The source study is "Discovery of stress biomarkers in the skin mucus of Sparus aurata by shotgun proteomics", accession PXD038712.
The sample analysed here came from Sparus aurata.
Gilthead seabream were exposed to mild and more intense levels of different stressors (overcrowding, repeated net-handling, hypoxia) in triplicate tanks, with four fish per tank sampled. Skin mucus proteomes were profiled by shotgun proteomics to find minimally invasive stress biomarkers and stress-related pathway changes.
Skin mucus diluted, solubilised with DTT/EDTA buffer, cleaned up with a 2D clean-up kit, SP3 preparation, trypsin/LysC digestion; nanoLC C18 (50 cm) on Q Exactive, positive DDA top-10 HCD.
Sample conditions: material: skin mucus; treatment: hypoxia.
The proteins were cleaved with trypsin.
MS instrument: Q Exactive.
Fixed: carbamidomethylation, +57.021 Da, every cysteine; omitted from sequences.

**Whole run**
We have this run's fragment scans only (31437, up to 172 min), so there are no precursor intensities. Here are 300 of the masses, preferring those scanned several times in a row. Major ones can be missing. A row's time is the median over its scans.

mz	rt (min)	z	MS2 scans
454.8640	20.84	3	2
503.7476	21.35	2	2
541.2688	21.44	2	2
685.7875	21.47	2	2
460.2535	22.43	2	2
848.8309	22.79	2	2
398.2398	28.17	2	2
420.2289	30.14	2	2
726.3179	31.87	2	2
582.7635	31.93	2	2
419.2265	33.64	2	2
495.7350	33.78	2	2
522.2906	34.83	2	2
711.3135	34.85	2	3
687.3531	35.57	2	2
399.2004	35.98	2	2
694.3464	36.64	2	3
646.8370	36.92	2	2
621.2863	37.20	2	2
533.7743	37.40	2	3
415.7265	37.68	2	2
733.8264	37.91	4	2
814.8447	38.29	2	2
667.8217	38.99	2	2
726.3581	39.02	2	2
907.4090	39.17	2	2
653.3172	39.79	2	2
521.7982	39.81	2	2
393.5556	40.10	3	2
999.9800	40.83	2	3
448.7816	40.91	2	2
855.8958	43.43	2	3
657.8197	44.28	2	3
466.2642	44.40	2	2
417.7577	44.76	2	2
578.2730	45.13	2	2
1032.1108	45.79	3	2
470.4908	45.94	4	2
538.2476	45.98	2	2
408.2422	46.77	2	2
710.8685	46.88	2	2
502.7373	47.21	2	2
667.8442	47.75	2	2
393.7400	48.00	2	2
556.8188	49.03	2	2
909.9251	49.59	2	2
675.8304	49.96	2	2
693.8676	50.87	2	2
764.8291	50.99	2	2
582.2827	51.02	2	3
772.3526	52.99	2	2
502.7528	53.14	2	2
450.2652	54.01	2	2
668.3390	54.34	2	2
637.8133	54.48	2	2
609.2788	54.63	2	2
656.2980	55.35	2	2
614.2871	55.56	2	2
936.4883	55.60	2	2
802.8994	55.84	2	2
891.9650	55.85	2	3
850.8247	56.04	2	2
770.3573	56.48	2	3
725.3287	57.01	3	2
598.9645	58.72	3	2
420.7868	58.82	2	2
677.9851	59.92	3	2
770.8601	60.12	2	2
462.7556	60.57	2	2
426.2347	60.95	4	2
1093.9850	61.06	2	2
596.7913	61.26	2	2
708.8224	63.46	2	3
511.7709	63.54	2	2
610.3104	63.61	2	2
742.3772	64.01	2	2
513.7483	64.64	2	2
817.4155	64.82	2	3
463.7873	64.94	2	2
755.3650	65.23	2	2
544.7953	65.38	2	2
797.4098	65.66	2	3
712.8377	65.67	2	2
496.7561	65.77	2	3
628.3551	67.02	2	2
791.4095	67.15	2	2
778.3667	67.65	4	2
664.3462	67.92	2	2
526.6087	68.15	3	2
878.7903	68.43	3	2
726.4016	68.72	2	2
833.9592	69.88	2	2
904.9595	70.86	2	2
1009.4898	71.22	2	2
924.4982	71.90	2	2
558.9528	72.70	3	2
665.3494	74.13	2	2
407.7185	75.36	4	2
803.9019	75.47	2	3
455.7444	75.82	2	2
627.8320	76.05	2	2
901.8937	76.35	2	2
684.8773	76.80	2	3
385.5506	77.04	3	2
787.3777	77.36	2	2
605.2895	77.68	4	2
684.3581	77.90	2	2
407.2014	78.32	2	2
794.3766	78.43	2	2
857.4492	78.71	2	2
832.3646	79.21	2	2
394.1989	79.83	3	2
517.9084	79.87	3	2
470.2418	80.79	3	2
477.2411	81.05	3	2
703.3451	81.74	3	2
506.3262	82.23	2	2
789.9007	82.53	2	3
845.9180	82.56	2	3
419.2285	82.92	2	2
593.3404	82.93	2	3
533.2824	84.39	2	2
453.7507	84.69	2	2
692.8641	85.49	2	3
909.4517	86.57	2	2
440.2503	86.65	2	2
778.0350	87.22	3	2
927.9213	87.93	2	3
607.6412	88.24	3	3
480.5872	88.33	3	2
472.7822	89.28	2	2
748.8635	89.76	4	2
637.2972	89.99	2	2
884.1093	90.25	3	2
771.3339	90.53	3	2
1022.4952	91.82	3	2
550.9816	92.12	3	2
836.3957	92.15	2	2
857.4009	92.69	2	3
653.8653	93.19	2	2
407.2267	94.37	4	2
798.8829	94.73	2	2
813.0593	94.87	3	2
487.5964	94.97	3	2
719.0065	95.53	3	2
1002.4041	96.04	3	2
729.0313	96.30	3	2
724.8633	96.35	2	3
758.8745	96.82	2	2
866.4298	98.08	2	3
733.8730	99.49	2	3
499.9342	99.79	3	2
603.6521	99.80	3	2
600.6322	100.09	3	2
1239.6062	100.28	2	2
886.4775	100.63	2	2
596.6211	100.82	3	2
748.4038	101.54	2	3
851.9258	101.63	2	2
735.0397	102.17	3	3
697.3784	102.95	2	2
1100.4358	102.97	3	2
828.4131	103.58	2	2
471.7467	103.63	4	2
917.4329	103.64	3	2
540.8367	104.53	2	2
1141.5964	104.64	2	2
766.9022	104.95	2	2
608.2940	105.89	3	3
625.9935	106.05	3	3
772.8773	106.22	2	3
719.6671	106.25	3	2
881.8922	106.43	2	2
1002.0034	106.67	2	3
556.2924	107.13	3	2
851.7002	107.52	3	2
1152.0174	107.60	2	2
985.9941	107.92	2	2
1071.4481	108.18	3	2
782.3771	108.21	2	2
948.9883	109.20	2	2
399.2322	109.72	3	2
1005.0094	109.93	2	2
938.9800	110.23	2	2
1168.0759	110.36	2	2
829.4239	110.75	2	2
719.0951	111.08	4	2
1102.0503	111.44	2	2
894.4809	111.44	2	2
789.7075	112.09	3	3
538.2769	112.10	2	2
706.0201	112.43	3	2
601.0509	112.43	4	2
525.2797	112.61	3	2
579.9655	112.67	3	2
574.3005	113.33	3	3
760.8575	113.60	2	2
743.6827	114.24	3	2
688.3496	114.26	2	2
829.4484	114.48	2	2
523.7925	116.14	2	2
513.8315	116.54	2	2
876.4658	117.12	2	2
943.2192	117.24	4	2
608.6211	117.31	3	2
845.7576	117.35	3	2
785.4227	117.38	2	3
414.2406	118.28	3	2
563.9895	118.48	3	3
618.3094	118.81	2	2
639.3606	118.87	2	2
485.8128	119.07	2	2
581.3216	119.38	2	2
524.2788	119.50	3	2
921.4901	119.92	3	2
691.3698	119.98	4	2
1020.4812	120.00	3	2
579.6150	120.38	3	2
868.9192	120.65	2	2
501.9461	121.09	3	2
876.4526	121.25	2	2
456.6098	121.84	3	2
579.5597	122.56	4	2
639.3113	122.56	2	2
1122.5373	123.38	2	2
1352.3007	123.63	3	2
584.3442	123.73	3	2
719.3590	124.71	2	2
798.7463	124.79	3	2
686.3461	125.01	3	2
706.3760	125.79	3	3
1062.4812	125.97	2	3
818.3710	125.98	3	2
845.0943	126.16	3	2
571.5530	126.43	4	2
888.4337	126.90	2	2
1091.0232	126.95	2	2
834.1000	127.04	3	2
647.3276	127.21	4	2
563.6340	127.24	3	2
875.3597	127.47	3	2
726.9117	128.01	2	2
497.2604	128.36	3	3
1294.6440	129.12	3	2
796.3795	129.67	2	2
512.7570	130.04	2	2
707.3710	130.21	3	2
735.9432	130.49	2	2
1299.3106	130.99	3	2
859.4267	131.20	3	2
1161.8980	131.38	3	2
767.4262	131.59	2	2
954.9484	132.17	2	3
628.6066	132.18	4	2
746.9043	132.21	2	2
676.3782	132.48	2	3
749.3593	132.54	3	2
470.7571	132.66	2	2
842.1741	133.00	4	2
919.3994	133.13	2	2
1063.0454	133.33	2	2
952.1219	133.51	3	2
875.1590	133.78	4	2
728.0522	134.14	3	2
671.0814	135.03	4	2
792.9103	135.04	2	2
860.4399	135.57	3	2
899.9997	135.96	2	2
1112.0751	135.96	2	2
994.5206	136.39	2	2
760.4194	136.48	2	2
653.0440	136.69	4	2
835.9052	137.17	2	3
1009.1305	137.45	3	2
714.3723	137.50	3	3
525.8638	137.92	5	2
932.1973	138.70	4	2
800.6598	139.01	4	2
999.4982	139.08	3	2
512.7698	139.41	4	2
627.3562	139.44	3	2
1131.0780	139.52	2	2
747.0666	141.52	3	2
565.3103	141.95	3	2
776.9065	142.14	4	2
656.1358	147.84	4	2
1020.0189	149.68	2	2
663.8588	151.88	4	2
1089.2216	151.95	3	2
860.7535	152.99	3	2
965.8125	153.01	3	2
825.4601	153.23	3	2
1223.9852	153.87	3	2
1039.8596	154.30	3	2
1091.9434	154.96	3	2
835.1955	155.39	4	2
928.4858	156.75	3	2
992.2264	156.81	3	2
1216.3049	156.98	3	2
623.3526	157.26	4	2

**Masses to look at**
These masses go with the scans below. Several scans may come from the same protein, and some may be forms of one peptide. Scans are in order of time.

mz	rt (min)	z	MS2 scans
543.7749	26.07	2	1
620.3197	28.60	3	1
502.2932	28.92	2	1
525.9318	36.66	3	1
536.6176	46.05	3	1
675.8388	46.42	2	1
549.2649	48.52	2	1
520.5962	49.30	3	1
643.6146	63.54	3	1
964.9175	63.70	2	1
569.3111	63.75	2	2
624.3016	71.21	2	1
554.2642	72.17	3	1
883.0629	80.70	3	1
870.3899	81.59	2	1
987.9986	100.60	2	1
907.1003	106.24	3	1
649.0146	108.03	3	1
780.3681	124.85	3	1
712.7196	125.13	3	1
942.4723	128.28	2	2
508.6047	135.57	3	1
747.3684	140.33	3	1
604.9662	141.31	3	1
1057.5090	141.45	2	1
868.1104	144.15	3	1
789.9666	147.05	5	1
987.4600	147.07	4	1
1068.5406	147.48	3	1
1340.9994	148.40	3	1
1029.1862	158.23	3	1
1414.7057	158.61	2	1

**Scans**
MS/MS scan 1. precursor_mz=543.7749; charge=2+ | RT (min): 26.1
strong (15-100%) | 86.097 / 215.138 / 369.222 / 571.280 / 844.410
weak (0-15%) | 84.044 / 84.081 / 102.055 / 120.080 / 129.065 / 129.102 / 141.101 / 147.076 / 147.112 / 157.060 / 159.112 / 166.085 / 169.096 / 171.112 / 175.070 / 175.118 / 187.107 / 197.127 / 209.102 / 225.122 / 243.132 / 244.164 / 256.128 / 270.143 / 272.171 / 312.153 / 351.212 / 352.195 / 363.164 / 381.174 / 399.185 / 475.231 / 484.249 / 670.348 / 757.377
Sequences that fit:
- EISSVSDPPR - 0.99
Assignments:
| m/z | ion |
|---|---|
| 84.044 | imm. E-H2O |
| 86.097 | imm. L/I |
| 102.055 | a1 |
| 147.076 | int. SS-CO |
| 157.060 | int. SS-H2O |
| 159.112 | int. SV-CO |
| 169.096 | int. SV-H2O |
| 175.070 | int. SS |
| 175.118 | y1 |
| 187.107 | int. SV |
| 215.138 | a2 |
| 225.122 | b2-H2O |
| 243.132 | b2 |
| 272.171 | y2 |
| 312.153 | b3-H2O |
| 351.212 | y3-H2O |
| 352.195 | y3-NH3 |
| 369.222 | y3 |
| 399.185 | b4-H2O |
| 484.249 | y4 |
| 571.280 | y5 |
| 670.348 | y6 |
| 757.377 | y7 |
| 844.410 | y8 |

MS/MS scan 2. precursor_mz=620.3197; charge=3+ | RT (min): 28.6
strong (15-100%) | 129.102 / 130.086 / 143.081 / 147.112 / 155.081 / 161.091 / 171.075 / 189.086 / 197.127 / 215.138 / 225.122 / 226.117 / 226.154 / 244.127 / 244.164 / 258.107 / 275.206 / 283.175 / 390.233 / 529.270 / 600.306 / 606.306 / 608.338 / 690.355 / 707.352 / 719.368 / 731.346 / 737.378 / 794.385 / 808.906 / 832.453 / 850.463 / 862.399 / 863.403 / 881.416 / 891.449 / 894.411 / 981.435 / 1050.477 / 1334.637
Sequences that fit: none found

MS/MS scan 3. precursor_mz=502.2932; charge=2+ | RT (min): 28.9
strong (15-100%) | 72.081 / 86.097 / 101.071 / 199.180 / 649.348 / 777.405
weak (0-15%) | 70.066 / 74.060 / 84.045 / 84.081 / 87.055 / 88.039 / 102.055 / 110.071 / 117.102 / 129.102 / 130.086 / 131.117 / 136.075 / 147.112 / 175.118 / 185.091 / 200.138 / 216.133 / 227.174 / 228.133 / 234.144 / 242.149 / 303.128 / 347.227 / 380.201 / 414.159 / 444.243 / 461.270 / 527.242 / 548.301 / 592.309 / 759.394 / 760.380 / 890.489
Sequences that fit:
- LLQTSNISK - 0.99
Assignments:
| m/z | ion |
|---|---|
| 74.060 | imm. T |
| 84.045 | imm. Q-NH3 |
| 84.081 | imm. K-NH3 |
| 86.097 | imm. L/I |
| 87.055 | imm. N |
| 101.071 | imm. Q |
| 129.102 | y1-H2O |
| 130.086 | y1-NH3 |
| 147.112 | y1 |
| 199.180 | a2 |
| 200.138 | int. NI-CO |
| 216.133 | y2-H2O |
| 227.174 | b2 |
| 228.133 | int. NI |
| 234.144 | y2 |
| 242.149 | int. LQ |
| 303.128 | int. TSN |
| 347.227 | y3 |
| 380.201 | y7-H2O²⁺ |
| 444.243 | y4-NH3 |
| 461.270 | y4 |
| 548.301 | y5 |
| 649.348 | y6 |
| 759.394 | y7-H2O |
| 760.380 | y7-NH3 |
| 777.405 | y7 |
| 890.489 | y8 |

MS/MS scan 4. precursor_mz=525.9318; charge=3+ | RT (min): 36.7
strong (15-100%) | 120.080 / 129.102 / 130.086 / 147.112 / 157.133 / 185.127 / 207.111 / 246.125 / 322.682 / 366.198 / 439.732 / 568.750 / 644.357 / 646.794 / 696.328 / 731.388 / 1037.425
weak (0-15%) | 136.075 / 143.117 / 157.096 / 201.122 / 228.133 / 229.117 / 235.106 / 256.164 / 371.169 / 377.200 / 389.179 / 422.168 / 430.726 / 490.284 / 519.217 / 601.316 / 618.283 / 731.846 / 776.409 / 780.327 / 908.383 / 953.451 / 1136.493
Sequences that fit:
- LAVGVVEQSRDCDK - 0.99
Assignments:
| m/z | ion |
|---|---|
| 129.102 | y1-H2O |
| 130.086 | y1-NH3 |
| 147.112 | y1 |
| 157.096 | int. VG |
| 157.133 | a2 |
| 185.127 | b2 |
| 201.122 | int. VE-CO |
| 228.133 | int. AVG |
| 229.117 | int. VE |
| 256.164 | int. VGV |
| 422.168 | y3 |
| 519.217 | y8²⁺ |
| 568.750 | y9²⁺ |
| 618.283 | y10²⁺ |
| 646.794 | y11²⁺ |
| 696.328 | y12²⁺ |
| 731.846 | y13²⁺ |
| 780.327 | y6 |
| 908.383 | y7 |
| 1037.425 | y8 |
| 1136.493 | y9 |

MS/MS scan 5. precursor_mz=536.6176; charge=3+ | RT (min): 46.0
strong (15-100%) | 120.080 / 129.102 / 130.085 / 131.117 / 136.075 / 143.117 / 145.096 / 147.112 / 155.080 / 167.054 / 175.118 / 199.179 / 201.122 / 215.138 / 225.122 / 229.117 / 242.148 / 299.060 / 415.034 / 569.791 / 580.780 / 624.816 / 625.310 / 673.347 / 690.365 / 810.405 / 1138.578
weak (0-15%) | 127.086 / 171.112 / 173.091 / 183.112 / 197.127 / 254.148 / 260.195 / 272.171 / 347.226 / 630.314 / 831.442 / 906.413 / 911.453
Sequences that fit:
- VELQGGLTHPNDTVK - 0.99
Assignments:
| m/z | ion |
|---|---|
| 129.102 | y1-H2O |
| 130.085 | y1-NH3 |
| 143.117 | int. GL-CO |
| 147.112 | y1 |
| 171.112 | int. GL |
| 197.127 | int. LT-H2O |
| 201.122 | a2 |
| 215.138 | int. LT |
| 229.117 | b2 |
| 242.148 | int. LQ |
| 347.226 | y3 |
| 569.791 | y11²⁺ |
| 624.816 | y12-H2O²⁺ |
| 625.310 | y12-NH3²⁺ |
| 673.347 | y6 |
| 690.365 | y13²⁺ |
| 810.405 | y7 |
| 911.453 | y8 |
| 1138.578 | y11 |

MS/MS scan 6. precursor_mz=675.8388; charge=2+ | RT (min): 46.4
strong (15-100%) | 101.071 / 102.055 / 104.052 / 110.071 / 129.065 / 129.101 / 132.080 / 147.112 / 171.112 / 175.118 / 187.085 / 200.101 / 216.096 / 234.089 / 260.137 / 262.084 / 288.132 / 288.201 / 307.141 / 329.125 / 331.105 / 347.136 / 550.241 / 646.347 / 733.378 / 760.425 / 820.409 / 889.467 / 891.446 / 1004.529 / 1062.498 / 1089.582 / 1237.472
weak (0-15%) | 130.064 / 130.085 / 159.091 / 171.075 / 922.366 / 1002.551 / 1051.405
Sequences that fit:
- MSQLASSGATELR - 0.99
Assignments:
| m/z | ion |
|---|---|
| 101.071 | imm. Q |
| 102.055 | imm. E |
| 104.052 | imm. M |
| 175.118 | y1 |
| 216.096 | int. SGA |
| 288.201 | y2 |
| 329.125 | b3-H2O |
| 347.136 | b3 |
| 646.347 | y6 |
| 733.378 | y7 |
| 820.409 | y8 |
| 891.446 | y9 |
| 1004.529 | y10 |

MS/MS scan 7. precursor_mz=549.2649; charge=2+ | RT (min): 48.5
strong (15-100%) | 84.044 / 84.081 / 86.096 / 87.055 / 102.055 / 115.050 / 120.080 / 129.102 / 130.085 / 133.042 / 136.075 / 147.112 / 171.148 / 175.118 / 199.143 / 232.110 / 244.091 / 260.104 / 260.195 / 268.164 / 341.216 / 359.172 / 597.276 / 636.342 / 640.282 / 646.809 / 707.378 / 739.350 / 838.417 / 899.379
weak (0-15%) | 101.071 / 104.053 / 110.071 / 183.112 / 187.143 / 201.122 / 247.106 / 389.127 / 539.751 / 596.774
Sequences that fit:
- VVCVGMNYR - 0.99
Assignments:
| m/z | ion |
|---|---|
| 87.055 | imm. N |
| 104.053 | imm. M |
| 133.042 | imm. C(cam) |
| 136.075 | imm. Y |
| 171.148 | a2 |
| 175.118 | y1 |
| 199.143 | b2 |
| 359.172 | b3 |
| 640.282 | y5 |
| 739.350 | y6 |
| 899.379 | y7 |

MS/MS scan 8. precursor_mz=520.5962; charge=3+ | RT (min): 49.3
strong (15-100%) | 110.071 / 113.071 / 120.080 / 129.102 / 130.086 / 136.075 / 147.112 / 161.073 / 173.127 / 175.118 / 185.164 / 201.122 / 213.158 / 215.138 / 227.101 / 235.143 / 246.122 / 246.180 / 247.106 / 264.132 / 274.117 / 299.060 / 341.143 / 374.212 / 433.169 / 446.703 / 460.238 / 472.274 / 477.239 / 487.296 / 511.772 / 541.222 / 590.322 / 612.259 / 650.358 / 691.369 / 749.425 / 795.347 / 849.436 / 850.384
Sequences that fit:
- PENAEAVSATLSTNR - 0.90
Assignments:
| m/z | ion |
|---|---|
| 175.118 | y1 |
| 227.101 | b2 |
| 341.143 | b3 |
| 477.239 | y4 |
| 541.222 | b5 |
| 590.322 | y5 |
| 612.259 | b6 |
| 691.369 | y6 |
| 849.436 | y8 |
Probable second peptide in the scan: QYVYLQAR/2 at m/z 520.78, with y3 374.212, y4 487.296, y5 650.358, y6 749.425

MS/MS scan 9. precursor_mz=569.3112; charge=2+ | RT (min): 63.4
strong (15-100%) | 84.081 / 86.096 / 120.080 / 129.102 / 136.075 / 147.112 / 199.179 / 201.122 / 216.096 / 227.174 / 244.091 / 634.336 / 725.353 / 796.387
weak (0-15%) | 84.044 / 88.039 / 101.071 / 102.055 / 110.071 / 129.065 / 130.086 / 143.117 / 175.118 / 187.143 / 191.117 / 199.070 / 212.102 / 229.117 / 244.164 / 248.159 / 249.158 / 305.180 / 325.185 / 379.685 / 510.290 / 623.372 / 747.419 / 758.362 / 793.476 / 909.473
Sequences that fit:
- TNEGLLYVTK - 0.99
Assignments:
| m/z | ion |
|---|---|
| 84.044 | imm. E-H2O |
| 84.081 | imm. K-NH3 |
| 86.096 | imm. L/I |
| 102.055 | imm. E |
| 129.102 | y1-H2O |
| 130.086 | y1-NH3 |
| 136.075 | imm. Y |
| 147.112 | y1 |
| 199.070 | b2-NH3 |
| 216.096 | b2 |
| 248.159 | y2 |
| 510.290 | y4 |
| 623.372 | y5 |
| 793.476 | y7 |
Probable second peptide in the scan: GDAFITVETGK/2 at m/z 569.29, with b3 244.091, y3 305.180, y6 634.336, y7 747.419

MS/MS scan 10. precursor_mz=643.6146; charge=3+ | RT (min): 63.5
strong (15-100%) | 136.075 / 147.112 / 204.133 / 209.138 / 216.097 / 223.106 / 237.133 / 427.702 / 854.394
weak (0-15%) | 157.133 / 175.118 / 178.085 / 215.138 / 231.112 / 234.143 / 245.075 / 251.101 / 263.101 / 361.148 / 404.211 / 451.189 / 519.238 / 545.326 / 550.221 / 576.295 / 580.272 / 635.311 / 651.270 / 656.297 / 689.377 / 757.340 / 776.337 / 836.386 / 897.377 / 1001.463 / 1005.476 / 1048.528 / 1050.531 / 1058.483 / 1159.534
Sequences that fit:
- YSQFDETGFPTHDAEGK - 0.99
Assignments:
| m/z | ion |
|---|---|
| 136.075 | imm. Y |
| 147.112 | y1 |
| 204.133 | y2 |
| 216.097 | int. SQ |
| 223.106 | a2 |
| 245.075 | int. DE |
| 251.101 | b2 |
| 263.101 | int. FD |
| 361.148 | b3-H2O |
| 404.211 | y4 |
| 427.702 | y8²⁺ |
| 451.189 | int. PTHD |
| 519.238 | y5 |
| 580.272 | y11²⁺ |
| 651.270 | int. PTHDAE |
| 656.297 | y6 |
| 757.340 | y7 |
| 836.386 | y8-H2O |
| 854.394 | y8 |
| 1001.463 | y9 |
| 1058.483 | y10 |
| 1159.534 | y11 |

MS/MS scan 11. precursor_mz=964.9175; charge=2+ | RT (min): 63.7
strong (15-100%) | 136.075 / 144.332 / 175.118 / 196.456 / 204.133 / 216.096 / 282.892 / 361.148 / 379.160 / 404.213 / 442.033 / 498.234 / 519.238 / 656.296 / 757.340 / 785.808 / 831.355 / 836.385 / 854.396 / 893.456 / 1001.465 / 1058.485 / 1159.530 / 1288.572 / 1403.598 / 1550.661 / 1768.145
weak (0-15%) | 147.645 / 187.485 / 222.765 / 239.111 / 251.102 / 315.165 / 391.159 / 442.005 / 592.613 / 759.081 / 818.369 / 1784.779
The same neutral mass as scan 10, in a different charge state and at about the same time. Recurring here: scan 10's y4, y5, y6, y7, y8, y9, y10 and y11.
Sequences that fit:
- YSQFDETGFPTHDAEGK - 0.99
Assignments:
| m/z | ion |
|---|---|
| 136.075 | imm. Y |
| 204.133 | y2 |
| 216.096 | int. SQ |
| 239.111 | int. TH |
| 251.102 | b2 |
| 315.165 | y3-H2O |
| 361.148 | b3-H2O |
| 379.160 | b3 |
| 391.159 | int. QFD |
| 404.213 | y4 |
| 519.238 | y5 |
| 656.296 | y6 |
| 757.340 | y7 |
| 831.355 | y15-NH3²⁺ |
| 836.385 | y8-H2O |
| 854.396 | y8 |
| 1001.465 | y9 |
| 1058.485 | y10 |
| 1159.530 | y11 |
| 1288.572 | y12 |
| 1403.598 | y13 |
| 1550.661 | y14 |

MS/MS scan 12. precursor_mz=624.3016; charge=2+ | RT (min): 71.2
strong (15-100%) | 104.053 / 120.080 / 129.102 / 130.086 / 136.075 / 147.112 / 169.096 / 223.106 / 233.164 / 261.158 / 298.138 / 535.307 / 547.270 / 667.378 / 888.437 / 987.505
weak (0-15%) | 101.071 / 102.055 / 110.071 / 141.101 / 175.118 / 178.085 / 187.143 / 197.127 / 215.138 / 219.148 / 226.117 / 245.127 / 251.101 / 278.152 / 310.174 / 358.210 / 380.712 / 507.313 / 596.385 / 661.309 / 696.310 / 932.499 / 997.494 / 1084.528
Sequences that fit:
- YSDNTPFIYK - 0.99
Assignments:
| m/z | ion |
|---|---|
| 120.080 | imm. F |
| 129.102 | y1-H2O |
| 130.086 | y1-NH3 |
| 136.075 | imm. Y |
| 147.112 | y1 |
| 223.106 | a2 |
| 251.101 | b2 |
| 310.174 | y2 |
| 358.210 | int. PFI |
| 667.378 | y5 |
| 997.494 | y8 |
| 1084.528 | y9 |
Probable second peptide in the scan: IFVGGLNPDTSK/2 at m/z 624.34, with b2 261.158, y5 547.270, y6 661.309, y9 888.437, y10 987.505

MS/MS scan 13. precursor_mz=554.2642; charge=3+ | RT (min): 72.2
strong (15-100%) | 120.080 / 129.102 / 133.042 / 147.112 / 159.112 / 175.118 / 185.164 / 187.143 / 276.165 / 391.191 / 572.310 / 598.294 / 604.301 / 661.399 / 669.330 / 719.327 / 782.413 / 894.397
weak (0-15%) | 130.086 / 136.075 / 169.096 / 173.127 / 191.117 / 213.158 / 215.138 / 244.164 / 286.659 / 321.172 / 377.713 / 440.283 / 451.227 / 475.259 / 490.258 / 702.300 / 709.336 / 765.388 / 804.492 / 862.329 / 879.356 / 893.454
Sequences that fit:
- FAIHEALCDNVDTR - 0.99
Assignments:
| m/z | ion |
|---|---|
| 120.080 | imm. F |
| 133.042 | imm. C(cam) |
| 175.118 | y1 |
| 191.117 | a2 |
| 276.165 | y2 |
| 391.191 | y3 |
| 451.227 | int. AIHE |
| 490.258 | y4 |
| 598.294 | b5 |
| 604.301 | y5 |
| 669.330 | b6 |
| 702.300 | y6-NH3 |
| 719.327 | y6 |
| 782.413 | b7 |
| 862.329 | y7-NH3 |
| 879.356 | y7 |

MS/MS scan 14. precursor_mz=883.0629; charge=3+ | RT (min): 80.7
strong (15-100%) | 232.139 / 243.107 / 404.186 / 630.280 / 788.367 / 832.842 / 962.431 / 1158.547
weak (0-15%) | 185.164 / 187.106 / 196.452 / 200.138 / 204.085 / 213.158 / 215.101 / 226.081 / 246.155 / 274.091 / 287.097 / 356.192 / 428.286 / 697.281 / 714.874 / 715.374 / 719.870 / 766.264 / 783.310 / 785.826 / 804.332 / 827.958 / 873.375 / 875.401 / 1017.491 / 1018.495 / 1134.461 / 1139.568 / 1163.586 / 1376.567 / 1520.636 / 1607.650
Sequences that fit:
- NQLPTSMDQDGSTNPVSSPMAQDAR - 0.90
Assignments:
| m/z | ion |
|---|---|
| 226.081 | b2-NH3 |
| 243.107 | b2 |
| 246.155 | y2 |
| 356.192 | b3 |
| 788.367 | y7 |
| 875.401 | y8 |
| 962.431 | y9 |
| 1158.547 | y11 |

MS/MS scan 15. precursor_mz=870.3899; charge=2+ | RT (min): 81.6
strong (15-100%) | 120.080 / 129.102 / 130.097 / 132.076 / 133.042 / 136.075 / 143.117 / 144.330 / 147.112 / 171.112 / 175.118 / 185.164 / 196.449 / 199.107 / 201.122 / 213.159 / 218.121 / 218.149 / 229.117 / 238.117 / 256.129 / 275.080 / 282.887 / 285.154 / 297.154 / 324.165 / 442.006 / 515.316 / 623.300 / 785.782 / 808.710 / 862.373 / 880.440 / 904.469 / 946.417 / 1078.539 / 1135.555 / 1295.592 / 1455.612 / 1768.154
Sequences that fit:
- GLNCCGPTGTVEEFAK - 0.99
Assignments:
| m/z | ion |
|---|---|
| 120.080 | imm. F |
| 129.102 | y1-H2O |
| 133.042 | imm. C(cam) |
| 143.117 | a2 |
| 147.112 | y1 |
| 171.112 | b2 |
| 199.107 | int. PT |
| 201.122 | y2-NH3 |
| 218.149 | y2 |
| 229.117 | int. VE |
| 238.117 | int. GPT-H2O |
| 256.129 | int. GPT |
| 275.080 | int. NC |
| 285.154 | b3 |
| 623.300 | y5 |
| 880.440 | y8 |
| 1078.539 | y10 |
| 1135.555 | y11 |
| 1295.592 | y12 |
| 1455.612 | y13 |

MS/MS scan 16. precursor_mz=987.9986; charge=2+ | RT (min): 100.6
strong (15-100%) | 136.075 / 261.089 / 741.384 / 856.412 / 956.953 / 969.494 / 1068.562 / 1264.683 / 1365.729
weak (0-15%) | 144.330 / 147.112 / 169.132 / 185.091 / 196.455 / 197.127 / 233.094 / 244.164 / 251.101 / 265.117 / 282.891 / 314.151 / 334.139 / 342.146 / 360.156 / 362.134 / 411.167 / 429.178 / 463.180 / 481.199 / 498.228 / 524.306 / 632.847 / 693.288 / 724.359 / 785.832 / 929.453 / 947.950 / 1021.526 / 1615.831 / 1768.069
Sequences that fit:
- EMVSYTPVVLDPNTANPK - 0.99
Assignments:
| m/z | ion |
|---|---|
| 136.075 | imm. Y |
| 147.112 | y1 |
| 169.132 | int. PV-CO |
| 197.127 | int. PV |
| 233.094 | a2 |
| 244.164 | y2 |
| 251.101 | int. SY |
| 261.089 | b2 |
| 265.117 | int. YT |
| 342.146 | b3-H2O |
| 360.156 | b3 |
| 429.178 | b4-H2O |
| 498.228 | int. PNTAN |
| 524.306 | int. PVVLD |
| 632.847 | y12²⁺ |
| 693.288 | b6-H2O |
| 724.359 | y7-NH3 |
| 741.384 | y7 |
| 856.412 | y8 |
| 969.494 | y9 |
| 1068.562 | y10 |
| 1264.683 | y12 |
| 1365.729 | y13 |
| 1615.831 | y15 |

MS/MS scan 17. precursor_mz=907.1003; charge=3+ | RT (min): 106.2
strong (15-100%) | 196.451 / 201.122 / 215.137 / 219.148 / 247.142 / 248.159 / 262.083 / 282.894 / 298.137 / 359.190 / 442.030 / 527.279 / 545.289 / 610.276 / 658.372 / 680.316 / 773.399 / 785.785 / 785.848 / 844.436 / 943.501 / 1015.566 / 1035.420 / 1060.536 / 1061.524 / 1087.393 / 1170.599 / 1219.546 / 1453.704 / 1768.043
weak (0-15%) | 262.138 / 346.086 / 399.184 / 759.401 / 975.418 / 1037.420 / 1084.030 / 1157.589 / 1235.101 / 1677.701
Sequences that fit: no reliable match

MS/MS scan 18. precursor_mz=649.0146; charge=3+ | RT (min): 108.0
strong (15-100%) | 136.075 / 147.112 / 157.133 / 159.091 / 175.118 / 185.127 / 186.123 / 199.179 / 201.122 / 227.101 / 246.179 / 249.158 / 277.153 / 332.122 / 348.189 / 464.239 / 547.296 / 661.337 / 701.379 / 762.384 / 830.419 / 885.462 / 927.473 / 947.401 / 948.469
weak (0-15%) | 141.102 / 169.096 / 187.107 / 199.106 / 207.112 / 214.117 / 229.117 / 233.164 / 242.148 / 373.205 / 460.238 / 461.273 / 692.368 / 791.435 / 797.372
Sequences that fit:
- ALYLIATNGTPELQSPEK - 0.99
Assignments:
| m/z | ion |
|---|---|
| 136.075 | imm. Y |
| 147.112 | y1 |
| 157.133 | a2 |
| 185.127 | b2 |
| 187.107 | y3²⁺ |
| 348.189 | b3 |
| 373.205 | y3 |
| 460.238 | y4 |
| 461.273 | b4 |
| 464.239 | y8²⁺ |
| 701.379 | y6 |
| 830.419 | y7 |
| 927.473 | y8 |

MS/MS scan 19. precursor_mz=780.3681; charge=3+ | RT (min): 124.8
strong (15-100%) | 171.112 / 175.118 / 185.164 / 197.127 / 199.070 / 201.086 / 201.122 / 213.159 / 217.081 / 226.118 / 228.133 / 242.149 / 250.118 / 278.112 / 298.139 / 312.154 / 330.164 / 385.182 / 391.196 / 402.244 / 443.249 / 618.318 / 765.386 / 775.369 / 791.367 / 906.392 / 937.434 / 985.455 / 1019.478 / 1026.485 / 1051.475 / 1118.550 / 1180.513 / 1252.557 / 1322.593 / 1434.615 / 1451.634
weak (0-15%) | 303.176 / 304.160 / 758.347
Sequences that fit:
- NYIAQNAIEAAENGDFSEVQR - 0.99
Assignments:
| m/z | ion |
|---|---|
| 175.118 | y1 |
| 199.070 | int. SE-H2O |
| 201.086 | int. EA |
| 217.081 | int. SE |
| 228.133 | int. VQ |
| 250.118 | a2 |
| 278.112 | b2 |
| 303.176 | y2 |
| 385.182 | int. AQNA |
| 391.196 | b3 |
| 402.244 | y3 |
| 618.318 | y5 |
| 758.347 | b7-NH3 |
| 765.386 | y6 |
| 775.369 | b7 |
| 937.434 | y8 |
| 1051.475 | y9 |
| 1180.513 | y10 |
| 1322.593 | y12 |
| 1434.615 | y13-NH3 |
| 1451.634 | y13 |

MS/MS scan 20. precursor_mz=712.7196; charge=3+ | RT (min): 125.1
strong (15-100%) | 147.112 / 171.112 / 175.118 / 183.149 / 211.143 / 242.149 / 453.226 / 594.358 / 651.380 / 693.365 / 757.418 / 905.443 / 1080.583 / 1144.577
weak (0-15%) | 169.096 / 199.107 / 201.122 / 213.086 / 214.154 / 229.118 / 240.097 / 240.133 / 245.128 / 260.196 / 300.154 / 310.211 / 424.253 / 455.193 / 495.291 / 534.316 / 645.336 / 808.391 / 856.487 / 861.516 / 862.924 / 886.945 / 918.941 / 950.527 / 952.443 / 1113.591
Sequences that fit:
- APAIAAVGPIEQLPDYNQIR - 0.99
Assignments:
| m/z | ion |
|---|---|
| 169.096 | b2 |
| 171.112 | int. AV |
| 175.118 | y1 |
| 183.149 | int. PI-CO |
| 211.143 | int. PI |
| 213.086 | int. PD |
| 214.154 | int. QL-CO |
| 240.133 | b3 |
| 242.149 | int. QL |
| 424.253 | b5 |
| 453.226 | y7²⁺ |
| 495.291 | b6 |
| 594.358 | b7 |
| 651.380 | b8 |
| 693.365 | y5 |
| 808.391 | y6 |
| 861.516 | b10 |
| 905.443 | y7 |

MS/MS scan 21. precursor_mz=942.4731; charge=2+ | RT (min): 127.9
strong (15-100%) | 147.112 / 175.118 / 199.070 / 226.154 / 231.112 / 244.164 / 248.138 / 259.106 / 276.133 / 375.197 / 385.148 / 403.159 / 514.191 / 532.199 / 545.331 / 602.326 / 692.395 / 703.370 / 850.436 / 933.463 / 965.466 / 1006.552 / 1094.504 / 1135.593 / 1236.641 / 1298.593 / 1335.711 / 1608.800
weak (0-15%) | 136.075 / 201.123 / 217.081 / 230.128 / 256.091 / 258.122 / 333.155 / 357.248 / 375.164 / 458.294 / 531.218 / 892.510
Sequences that fit:
- QFGSEVTENSIFSTLPK - 0.99
Assignments:
| m/z | ion |
|---|---|
| 147.112 | y1 |
| 199.070 | int. SE-H2O |
| 201.123 | int. VT |
| 217.081 | int. SE |
| 226.154 | y2-H2O |
| 244.164 | y2 |
| 248.138 | a2 |
| 258.122 | b2-H2O |
| 259.106 | b2-NH3 |
| 276.133 | b2 |
| 333.155 | b3 |
| 357.248 | y3 |
| 403.159 | b4-NH3 |
| 458.294 | y4 |
| 531.218 | b5-H2O |
| 532.199 | b5-NH3 |
| 545.331 | y5 |
| 692.395 | y6 |
| 892.510 | y8 |
| 933.463 | parent-H2O²⁺ |
| 1006.552 | y9 |
| 1135.593 | y10 |
| 1236.641 | y11 |
| 1335.711 | y12 |
| 1608.800 | y15 |
Probable second peptide in the scan: VNGCYEALSGGSTTEGFEDFTGGIAER/3 at m/z 942.08, with y1 175.118, y3 375.197, y6 602.326, y7 703.370, y8 850.436, y9 965.466, y10 1094.504, y12 1298.593

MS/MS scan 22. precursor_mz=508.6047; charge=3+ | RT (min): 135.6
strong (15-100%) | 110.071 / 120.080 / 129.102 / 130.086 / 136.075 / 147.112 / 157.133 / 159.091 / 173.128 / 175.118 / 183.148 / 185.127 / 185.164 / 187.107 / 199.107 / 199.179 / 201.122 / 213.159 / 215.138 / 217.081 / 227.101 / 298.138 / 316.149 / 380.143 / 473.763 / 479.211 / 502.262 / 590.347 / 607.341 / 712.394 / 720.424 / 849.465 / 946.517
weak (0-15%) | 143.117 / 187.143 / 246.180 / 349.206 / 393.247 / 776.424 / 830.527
Sequences that fit:
- VSEYVPEIVDFVK - 0.99
Assignments:
| m/z | ion |
|---|---|
| 120.080 | imm. F |
| 129.102 | y1-H2O |
| 130.086 | y1-NH3 |
| 136.075 | imm. Y |
| 147.112 | y1 |
| 185.164 | int. IV-CO |
| 187.107 | b2 |
| 199.107 | int. PE-CO |
| 213.159 | int. IV |
| 217.081 | int. SE |
| 227.101 | int. PE |
| 246.180 | y2 |
| 298.138 | b3-H2O |
| 316.149 | b3 |
| 380.143 | int. SEY |
| 393.247 | y3 |
| 473.763 | y8²⁺ |
| 479.211 | b4 |
| 607.341 | y5 |
| 720.424 | y6 |
| 849.465 | y7 |
| 946.517 | y8 |

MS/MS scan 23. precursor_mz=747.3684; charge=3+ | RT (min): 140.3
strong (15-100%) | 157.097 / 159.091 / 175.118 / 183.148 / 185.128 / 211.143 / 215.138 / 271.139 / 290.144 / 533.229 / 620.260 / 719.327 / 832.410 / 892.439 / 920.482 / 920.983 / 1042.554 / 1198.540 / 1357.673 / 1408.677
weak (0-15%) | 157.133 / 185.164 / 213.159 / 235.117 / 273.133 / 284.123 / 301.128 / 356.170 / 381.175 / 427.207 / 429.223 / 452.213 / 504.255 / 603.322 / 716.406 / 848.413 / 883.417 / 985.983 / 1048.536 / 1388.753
Sequences that fit:
- GVNWAAFHPSMPLIVSGADDR - 0.99
Assignments:
| m/z | ion |
|---|---|
| 157.097 | b2 |
| 159.091 | imm. W |
| 175.118 | y1 |
| 183.148 | int. PL-CO |
| 185.164 | int. IV-CO |
| 211.143 | int. PL |
| 213.159 | int. IV |
| 235.117 | int. HP |
| 271.139 | b3 |
| 273.133 | int. NW-CO |
| 290.144 | y2 |
| 301.128 | int. NW |
| 356.170 | int. AFH |
| 427.207 | int. AAFH |
| 533.229 | y5 |
| 620.260 | y6 |
| 719.327 | y7 |
| 832.410 | y8 |
| 848.413 | y16-NH3²⁺ |
| 883.417 | b8 |
| 892.439 | y17²⁺ |
| 1042.554 | y10 |
| 1198.540 | b11 |
| 1357.673 | y13 |
| 1408.677 | b13 |
Probable second peptide in the scan: LALTPPADAPIGEYILVGHYK/3 at m/z 746.74, with b2 185.128, y4 504.255, y5 603.322, y6 716.406, y12 1388.753

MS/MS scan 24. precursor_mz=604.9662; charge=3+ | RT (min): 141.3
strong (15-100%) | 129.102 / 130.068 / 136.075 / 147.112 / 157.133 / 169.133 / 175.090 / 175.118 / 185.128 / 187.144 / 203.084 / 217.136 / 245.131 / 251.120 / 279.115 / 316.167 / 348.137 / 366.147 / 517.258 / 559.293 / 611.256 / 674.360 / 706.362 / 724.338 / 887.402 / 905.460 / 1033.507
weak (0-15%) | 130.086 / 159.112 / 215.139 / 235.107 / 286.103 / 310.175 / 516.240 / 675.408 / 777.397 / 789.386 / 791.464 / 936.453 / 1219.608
Sequences that fit:
- MAIMFSVPFDHNLYK - 0.99
Assignments:
| m/z | ion |
|---|---|
| 129.102 | y1-H2O |
| 130.086 | y1-NH3 |
| 136.075 | imm. Y |
| 147.112 | y1 |
| 157.133 | int. AI-CO |
| 175.090 | a2 |
| 185.128 | int. AI |
| 203.084 | b2 |
| 217.136 | int. IM-CO |
| 235.107 | int. FS |
| 245.131 | int. IM |
| 251.120 | int. MF-CO |
| 279.115 | int. MF |
| 310.175 | y2 |
| 316.167 | b3 |
| 348.137 | int. MFS-H2O |
| 366.147 | int. MFS |
| 517.258 | y8²⁺ |
| 611.256 | int. PFDHN |
| 674.360 | y5 |
| 724.338 | int. PFDHNL |
| 789.386 | y6 |
| 936.453 | y7 |
| 1033.507 | y8 |
| 1219.608 | y10 |

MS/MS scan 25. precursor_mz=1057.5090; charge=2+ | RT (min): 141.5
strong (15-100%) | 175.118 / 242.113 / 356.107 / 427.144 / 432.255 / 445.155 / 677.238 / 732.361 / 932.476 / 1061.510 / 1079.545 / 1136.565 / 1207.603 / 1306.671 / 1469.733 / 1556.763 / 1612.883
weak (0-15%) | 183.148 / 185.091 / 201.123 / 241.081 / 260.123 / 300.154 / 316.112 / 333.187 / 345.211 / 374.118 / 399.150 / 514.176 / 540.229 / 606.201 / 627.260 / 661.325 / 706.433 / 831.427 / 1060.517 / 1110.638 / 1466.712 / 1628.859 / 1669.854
Sequences that fit:
- EEDALSYVAGFTVANDVSAR - 0.99
Assignments:
| m/z | ion |
|---|---|
| 175.118 | y1 |
| 201.123 | int. LS |
| 241.081 | b2-H2O |
| 300.154 | int. DAL |
| 316.112 | int. EDA |
| 333.187 | y3 |
| 356.107 | b3-H2O |
| 374.118 | b3 |
| 427.144 | b4-H2O |
| 432.255 | y4 |
| 445.155 | b4 |
| 540.229 | b5-H2O |
| 627.260 | b6-H2O |
| 661.325 | y6 |
| 732.361 | y7 |
| 831.427 | y8 |
| 932.476 | y9 |
| 1079.545 | y10 |
| 1136.565 | y11 |
| 1207.603 | y12 |
| 1306.671 | y13 |
| 1469.733 | y14 |
| 1556.763 | y15 |
| 1669.854 | y16 |

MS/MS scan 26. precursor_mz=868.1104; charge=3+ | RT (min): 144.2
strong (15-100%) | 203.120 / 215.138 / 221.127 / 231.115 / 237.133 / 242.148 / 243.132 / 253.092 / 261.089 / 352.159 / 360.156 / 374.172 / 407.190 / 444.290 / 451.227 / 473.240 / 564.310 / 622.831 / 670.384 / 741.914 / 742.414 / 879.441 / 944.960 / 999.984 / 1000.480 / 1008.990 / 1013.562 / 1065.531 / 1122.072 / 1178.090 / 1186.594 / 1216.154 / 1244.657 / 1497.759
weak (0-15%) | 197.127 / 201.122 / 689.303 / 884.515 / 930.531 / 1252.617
Sequences that fit:
- VMELLQMCDVVRDETLPELGVR - 0.99
Assignments:
| m/z | ion |
|---|---|
| 197.127 | int. TL-H2O |
| 203.120 | a2 |
| 215.138 | int. TL |
| 231.115 | b2 |
| 242.148 | int. LQ |
| 243.132 | int. EL |
| 261.089 | int. ME |
| 360.156 | b3 |
| 374.172 | int. MEL |
| 444.290 | y4 |
| 473.240 | b4 |
| 670.384 | y6 |
| 741.914 | y13²⁺ |
| 742.414 | y13²⁺ isotope |
| 879.441 | y15²⁺ |
| 884.515 | y8 |
| 944.960 | y16²⁺ |
| 999.984 | y17-H2O²⁺ |
| 1000.480 | y17-NH3²⁺ |
| 1008.990 | y17²⁺ |
| 1013.562 | y9 |
| 1065.531 | y18²⁺ |
| 1122.072 | y19²⁺ |
| 1178.090 | y20-NH3²⁺ |
| 1186.594 | y20²⁺ |

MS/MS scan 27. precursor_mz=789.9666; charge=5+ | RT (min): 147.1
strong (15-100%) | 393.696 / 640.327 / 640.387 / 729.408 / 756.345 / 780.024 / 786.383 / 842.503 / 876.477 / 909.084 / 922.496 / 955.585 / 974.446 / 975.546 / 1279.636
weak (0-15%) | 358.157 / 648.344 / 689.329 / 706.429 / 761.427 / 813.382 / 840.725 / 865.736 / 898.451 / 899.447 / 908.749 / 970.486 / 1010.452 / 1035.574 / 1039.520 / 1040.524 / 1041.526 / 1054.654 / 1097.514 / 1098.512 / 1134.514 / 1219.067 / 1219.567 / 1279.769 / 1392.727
Sequences that fit:
- DRPEISSPSDFEHTIHVGFDAVTGEFTGMPEQWAR - 0.90
Assignments:
| m/z | ion |
|---|---|
| 393.696 | y6²⁺ |
| 689.329 | y5 |
| 756.345 | b20³⁺ |
| 780.024 | b21³⁺ |
| 786.383 | y6 |
| 865.736 | b24³⁺ |
| 908.749 | b25³⁺ |
| 909.084 | b25³⁺ isotope |
| 974.446 | y8 |
| 1010.452 | b28³⁺ |
| 1219.067 | b22²⁺ |
| 1219.567 | b22²⁺ isotope |

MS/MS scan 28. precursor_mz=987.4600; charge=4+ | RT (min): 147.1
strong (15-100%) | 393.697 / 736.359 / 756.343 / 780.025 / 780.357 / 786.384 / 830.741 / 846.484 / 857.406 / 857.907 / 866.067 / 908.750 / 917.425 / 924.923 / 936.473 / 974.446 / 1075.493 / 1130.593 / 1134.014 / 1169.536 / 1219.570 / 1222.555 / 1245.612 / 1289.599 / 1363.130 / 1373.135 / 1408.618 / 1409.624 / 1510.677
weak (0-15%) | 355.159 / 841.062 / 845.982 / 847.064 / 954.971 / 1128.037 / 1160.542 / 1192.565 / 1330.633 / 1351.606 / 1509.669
Sequences that fit:
- DRPEISSPSDFEHTIHVGFDAVTGEFTGMPEQWAR via the M+1 peak - 0.90
Assignments:
| m/z | ion |
|---|---|
| 355.159 | int. PEQ |
| 393.697 | y6²⁺ |
| 756.343 | b20³⁺ |
| 780.025 | b21³⁺ |
| 780.357 | b21³⁺ isotope |
| 786.384 | y6 |
| 908.750 | b25³⁺ |
| 917.425 | y7 |
| 924.923 | b16²⁺ |
| 974.446 | y8 |
| 1075.493 | y9 |
| 1134.014 | b20²⁺ |
| 1169.536 | b21²⁺ |
| 1222.555 | y10 |
| 1351.606 | y11 |
| 1408.618 | y12 |
| 1409.624 | y12 isotope |
| 1509.669 | y13 |
| 1510.677 | y13 isotope |

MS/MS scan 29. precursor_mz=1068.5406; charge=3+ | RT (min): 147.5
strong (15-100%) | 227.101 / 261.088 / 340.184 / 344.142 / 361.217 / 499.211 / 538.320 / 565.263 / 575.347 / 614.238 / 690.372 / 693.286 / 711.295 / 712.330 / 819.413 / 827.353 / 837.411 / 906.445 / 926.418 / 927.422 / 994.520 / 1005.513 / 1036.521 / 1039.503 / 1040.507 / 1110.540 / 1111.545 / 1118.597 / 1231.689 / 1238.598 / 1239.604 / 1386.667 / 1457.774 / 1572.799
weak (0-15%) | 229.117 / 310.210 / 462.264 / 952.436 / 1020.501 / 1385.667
Sequences that fit:
- EMVSYTPVILDPNTAN(+0.98)PELIVSEDLTSVR - 0.75
- EMVSYTPVILDPN(+0.98)TANPELIVSEDLTSVR - 0.10
- EMVSYTPVILDPNTANPELIVSEDLTSVR via the M+1 peak - 0.05
The 1 Da shift has two readings: isotope or deamidation.
Assignments (first sequence):
| m/z | ion |
|---|---|
| 227.101 | int. PE |
| 229.117 | int. LD |
| 261.088 | b2 |
| 310.210 | int. PVI |
| 340.184 | int. PEL |
| 361.217 | y3 |
| 462.264 | y4 |
| 499.211 | int. PNTAN(+0.98) |
| 538.320 | int. PVILD |
| 575.347 | y5 |
| 690.372 | y6 |
| 693.286 | b6-H2O |
| 711.295 | b6 |
| 819.413 | y7 |
| 906.445 | y8 |
| 1005.513 | y9 |
| 1020.501 | b9 |
| 1118.597 | y10 |
| 1231.689 | y11 |
| 1457.774 | y13 |
| 1572.799 | y14 |

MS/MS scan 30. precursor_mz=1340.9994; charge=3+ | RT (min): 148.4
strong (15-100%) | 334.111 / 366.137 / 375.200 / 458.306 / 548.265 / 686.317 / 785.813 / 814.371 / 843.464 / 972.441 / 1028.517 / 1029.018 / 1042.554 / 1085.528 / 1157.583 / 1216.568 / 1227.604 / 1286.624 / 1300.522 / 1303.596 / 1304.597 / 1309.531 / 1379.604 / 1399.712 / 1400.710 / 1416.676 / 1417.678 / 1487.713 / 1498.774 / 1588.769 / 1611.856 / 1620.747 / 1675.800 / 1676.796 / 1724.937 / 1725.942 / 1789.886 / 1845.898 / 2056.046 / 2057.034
Sequences that fit:
- GVALENHAASEDGQLQFDEGDIILVLEDAQQQEGLLR - 0.90
Assignments:
| m/z | ion |
|---|---|
| 458.306 | y4 |
| 843.464 | y7 |
| 1042.554 | y9 |
| 1157.583 | y10 |
| 1286.624 | y11 |
| 1379.604 | b14 |
| 1399.712 | y12 |
| 1400.710 | y12 isotope |
| 1498.774 | y13 |
| 1611.856 | y14 |
| 1620.747 | b16 |
| 1724.937 | y15 |
| 1725.942 | y15 isotope |

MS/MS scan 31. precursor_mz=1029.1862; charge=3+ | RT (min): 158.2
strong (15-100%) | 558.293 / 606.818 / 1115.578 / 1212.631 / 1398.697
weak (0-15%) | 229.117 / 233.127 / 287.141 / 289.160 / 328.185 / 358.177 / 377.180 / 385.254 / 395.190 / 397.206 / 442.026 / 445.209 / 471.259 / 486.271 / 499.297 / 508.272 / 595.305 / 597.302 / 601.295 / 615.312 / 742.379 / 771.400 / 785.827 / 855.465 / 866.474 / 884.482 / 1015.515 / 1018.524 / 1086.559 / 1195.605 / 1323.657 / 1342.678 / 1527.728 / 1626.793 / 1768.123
Sequences that fit:
- VDIWSLGIMAIEMVEGEPPYLNENPLR - 0.99
Assignments:
| m/z | ion |
|---|---|
| 229.117 | int. DI |
| 328.185 | b3 |
| 358.177 | int. PPY |
| 385.254 | y3 |
| 445.209 | int. MAIE |
| 471.259 | int. PPYL |
| 499.297 | y4 |
| 558.293 | y9²⁺ |
| 601.295 | b5 |
| 606.818 | y10²⁺ |
| 742.379 | y6 |
| 771.400 | b7 |
| 855.465 | y7 |
| 866.474 | b8-H2O |
| 884.482 | b8 |
| 1015.515 | b9 |
| 1018.524 | y8 |
| 1086.559 | b10 |
| 1115.578 | y9 |
| 1195.605 | y10-NH3 |
| 1212.631 | y10 |
| 1323.657 | y11-H2O |
| 1398.697 | y12 |
| 1527.728 | y13 |
| 1626.793 | y14 |

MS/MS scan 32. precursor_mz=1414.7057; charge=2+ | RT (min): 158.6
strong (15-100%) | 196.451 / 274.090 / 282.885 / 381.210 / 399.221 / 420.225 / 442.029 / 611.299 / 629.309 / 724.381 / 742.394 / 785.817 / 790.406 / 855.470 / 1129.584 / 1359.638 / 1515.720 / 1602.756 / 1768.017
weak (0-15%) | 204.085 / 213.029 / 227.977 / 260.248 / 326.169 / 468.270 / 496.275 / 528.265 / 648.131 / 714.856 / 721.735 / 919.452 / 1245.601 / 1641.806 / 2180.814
Sequences that fit:
- (+42.01)-AATIETLLEEISGVDDPIEELQCLK - 0.99
Assignments:
| m/z | ion |
|---|---|
| 326.169 | int. DPI |
| 381.210 | b4-H2O |
| 399.221 | b4 |
| 420.225 | y3 |
| 528.265 | b5 |
| 611.299 | b6-H2O |
| 629.309 | b6 |
| 724.381 | b7-H2O |
| 742.394 | b7 |
| 790.406 | y6 |
| 855.470 | b8 |
| 919.452 | y7 |
| 1129.584 | y9 |
| 1359.638 | y11 |
| 1515.720 | y13 |
| 1602.756 | y14 |

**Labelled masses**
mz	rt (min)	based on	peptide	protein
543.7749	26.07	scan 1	EISSVSDPPR	Tripartite motif containing 35-13 (A0A671XWG1)
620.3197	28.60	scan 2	unknown	-
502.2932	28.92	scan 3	LLQTSNISK	PAK2
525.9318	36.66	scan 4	LAVGVVEQSRDCDK	Bryoporin-like (A0A671XS76)
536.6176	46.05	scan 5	VELQGGLTHPNDTVK	PSMD5
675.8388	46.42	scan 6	MSQLASSGATELR	PSMD5
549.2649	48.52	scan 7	VVCVGMNYR	FAHD2A
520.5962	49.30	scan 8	PENAEAVSATLSTNR	Bryoporin-like (A0A671XS76)
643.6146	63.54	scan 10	YSQFDETGFPTHDAEGK	CARS1
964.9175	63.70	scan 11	YSQFDETGFPTHDAEGK	CARS1
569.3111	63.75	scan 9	TNEGLLYVTK	DSC2
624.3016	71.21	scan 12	YSDNTPFIYK	ABCF2
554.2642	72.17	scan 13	FAIHEALCDNVDTR	CARS1
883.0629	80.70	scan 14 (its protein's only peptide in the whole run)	NQLPTSMDQDGSTNPVSSPMAQDAR	YAP1 (rests on one peptide)
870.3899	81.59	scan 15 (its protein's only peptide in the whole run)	GLNCCGPTGTVEEFAK	cd9a (rests on one peptide)
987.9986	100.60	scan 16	EMVSYTPVVLDPNTANPK	Tripartite motif containing 35-13 (A0A671XWG1)
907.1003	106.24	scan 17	unknown	-
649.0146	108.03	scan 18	ALYLIATNGTPELQSPEK	PAK2
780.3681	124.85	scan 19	NYIAQNAIEAAENGDFSEVQR	SELENOO
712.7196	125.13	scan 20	APAIAAVGPIEQLPDYNQIR	PMPCB
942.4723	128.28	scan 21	QFGSEVTENSIFSTLPK	CARS1
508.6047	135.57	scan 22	VSEYVPEIVDFVK	CARS1
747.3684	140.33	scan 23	GVNWAAFHPSMPLIVSGADDR	COPA
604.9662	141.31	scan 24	MAIMFSVPFDHNLYK	Bryoporin-like (A0A671XS76)
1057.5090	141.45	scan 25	EEDALSYVAGFTVANDVSAR	FAHD2A
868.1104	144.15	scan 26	VMELLQMCDVVRDETLPELGVR	CARS1
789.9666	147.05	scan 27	DRPEISSPSDFEHTIHVGFDAVTGEFTGMPEQWAR	PAK2
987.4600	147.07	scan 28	DRPEISSPSDFEHTIHVGFDAVTGEFTGMPEQWAR via the M+1 peak	PAK2
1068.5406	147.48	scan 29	EMVSYTPVILDPNTAN(+0.98)PELIVSEDLTSVR (uncertain)	a variant or close relative of Tripartite motif containing 35-13 (A0A671XWG1)
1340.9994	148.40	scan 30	GVALENHAASEDGQLQFDEGDIILVLEDAQQQEGLLR	bin2b
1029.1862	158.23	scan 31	VDIWSLGIMAIEMVEGEPPYLNENPLR	PAK2
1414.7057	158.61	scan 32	(+42.01)-AATIETLLEEISGVDDPIEELQCLK	PSMD5

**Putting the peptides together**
- Scans 1, 16 and 29: 3 peptides of Tripartite motif containing 35-13 (A0A671XWG1) or of its close relatives.
- Scans 3, 18, 27, 28 and 31: 4 peptides of non-specific serine/threonine protein kinase (PAK2, A0A671VHY9). These scans cover residues 69-112 and 417-461 of its 517 residues.
- Scans 4, 8 and 24: 3 peptides of Bryoporin-like (LOC115574957, A0A671XS76). These scans cover residues 2-16, 91-105 and 108-121 of its 177 residues.
- Scans 5, 6 and 32: 3 peptides of 26S proteasome non-ATPase regulatory subunit 5 (PSMD5, A0A671W8D0). These scans cover residues 8-32, 91-105 and 351-363 of its 509 residues.
- Scans 7 and 25: 2 peptides of Fumarylacetoacetate hydrolase domain containing 2A (FAHD2A, A0A671U587). These scans cover residues 134-142 and 201-220 of its 340 residues.
- Scans 10, 11, 13, 21, 22 and 26: 5 peptides of Cysteine--tRNA ligase, cytoplasmic (CARS1, A0A671X7Q2). These scans cover residues 288-304, 328-340, 586-599, 692-713 and 784-800 of its 832 residues.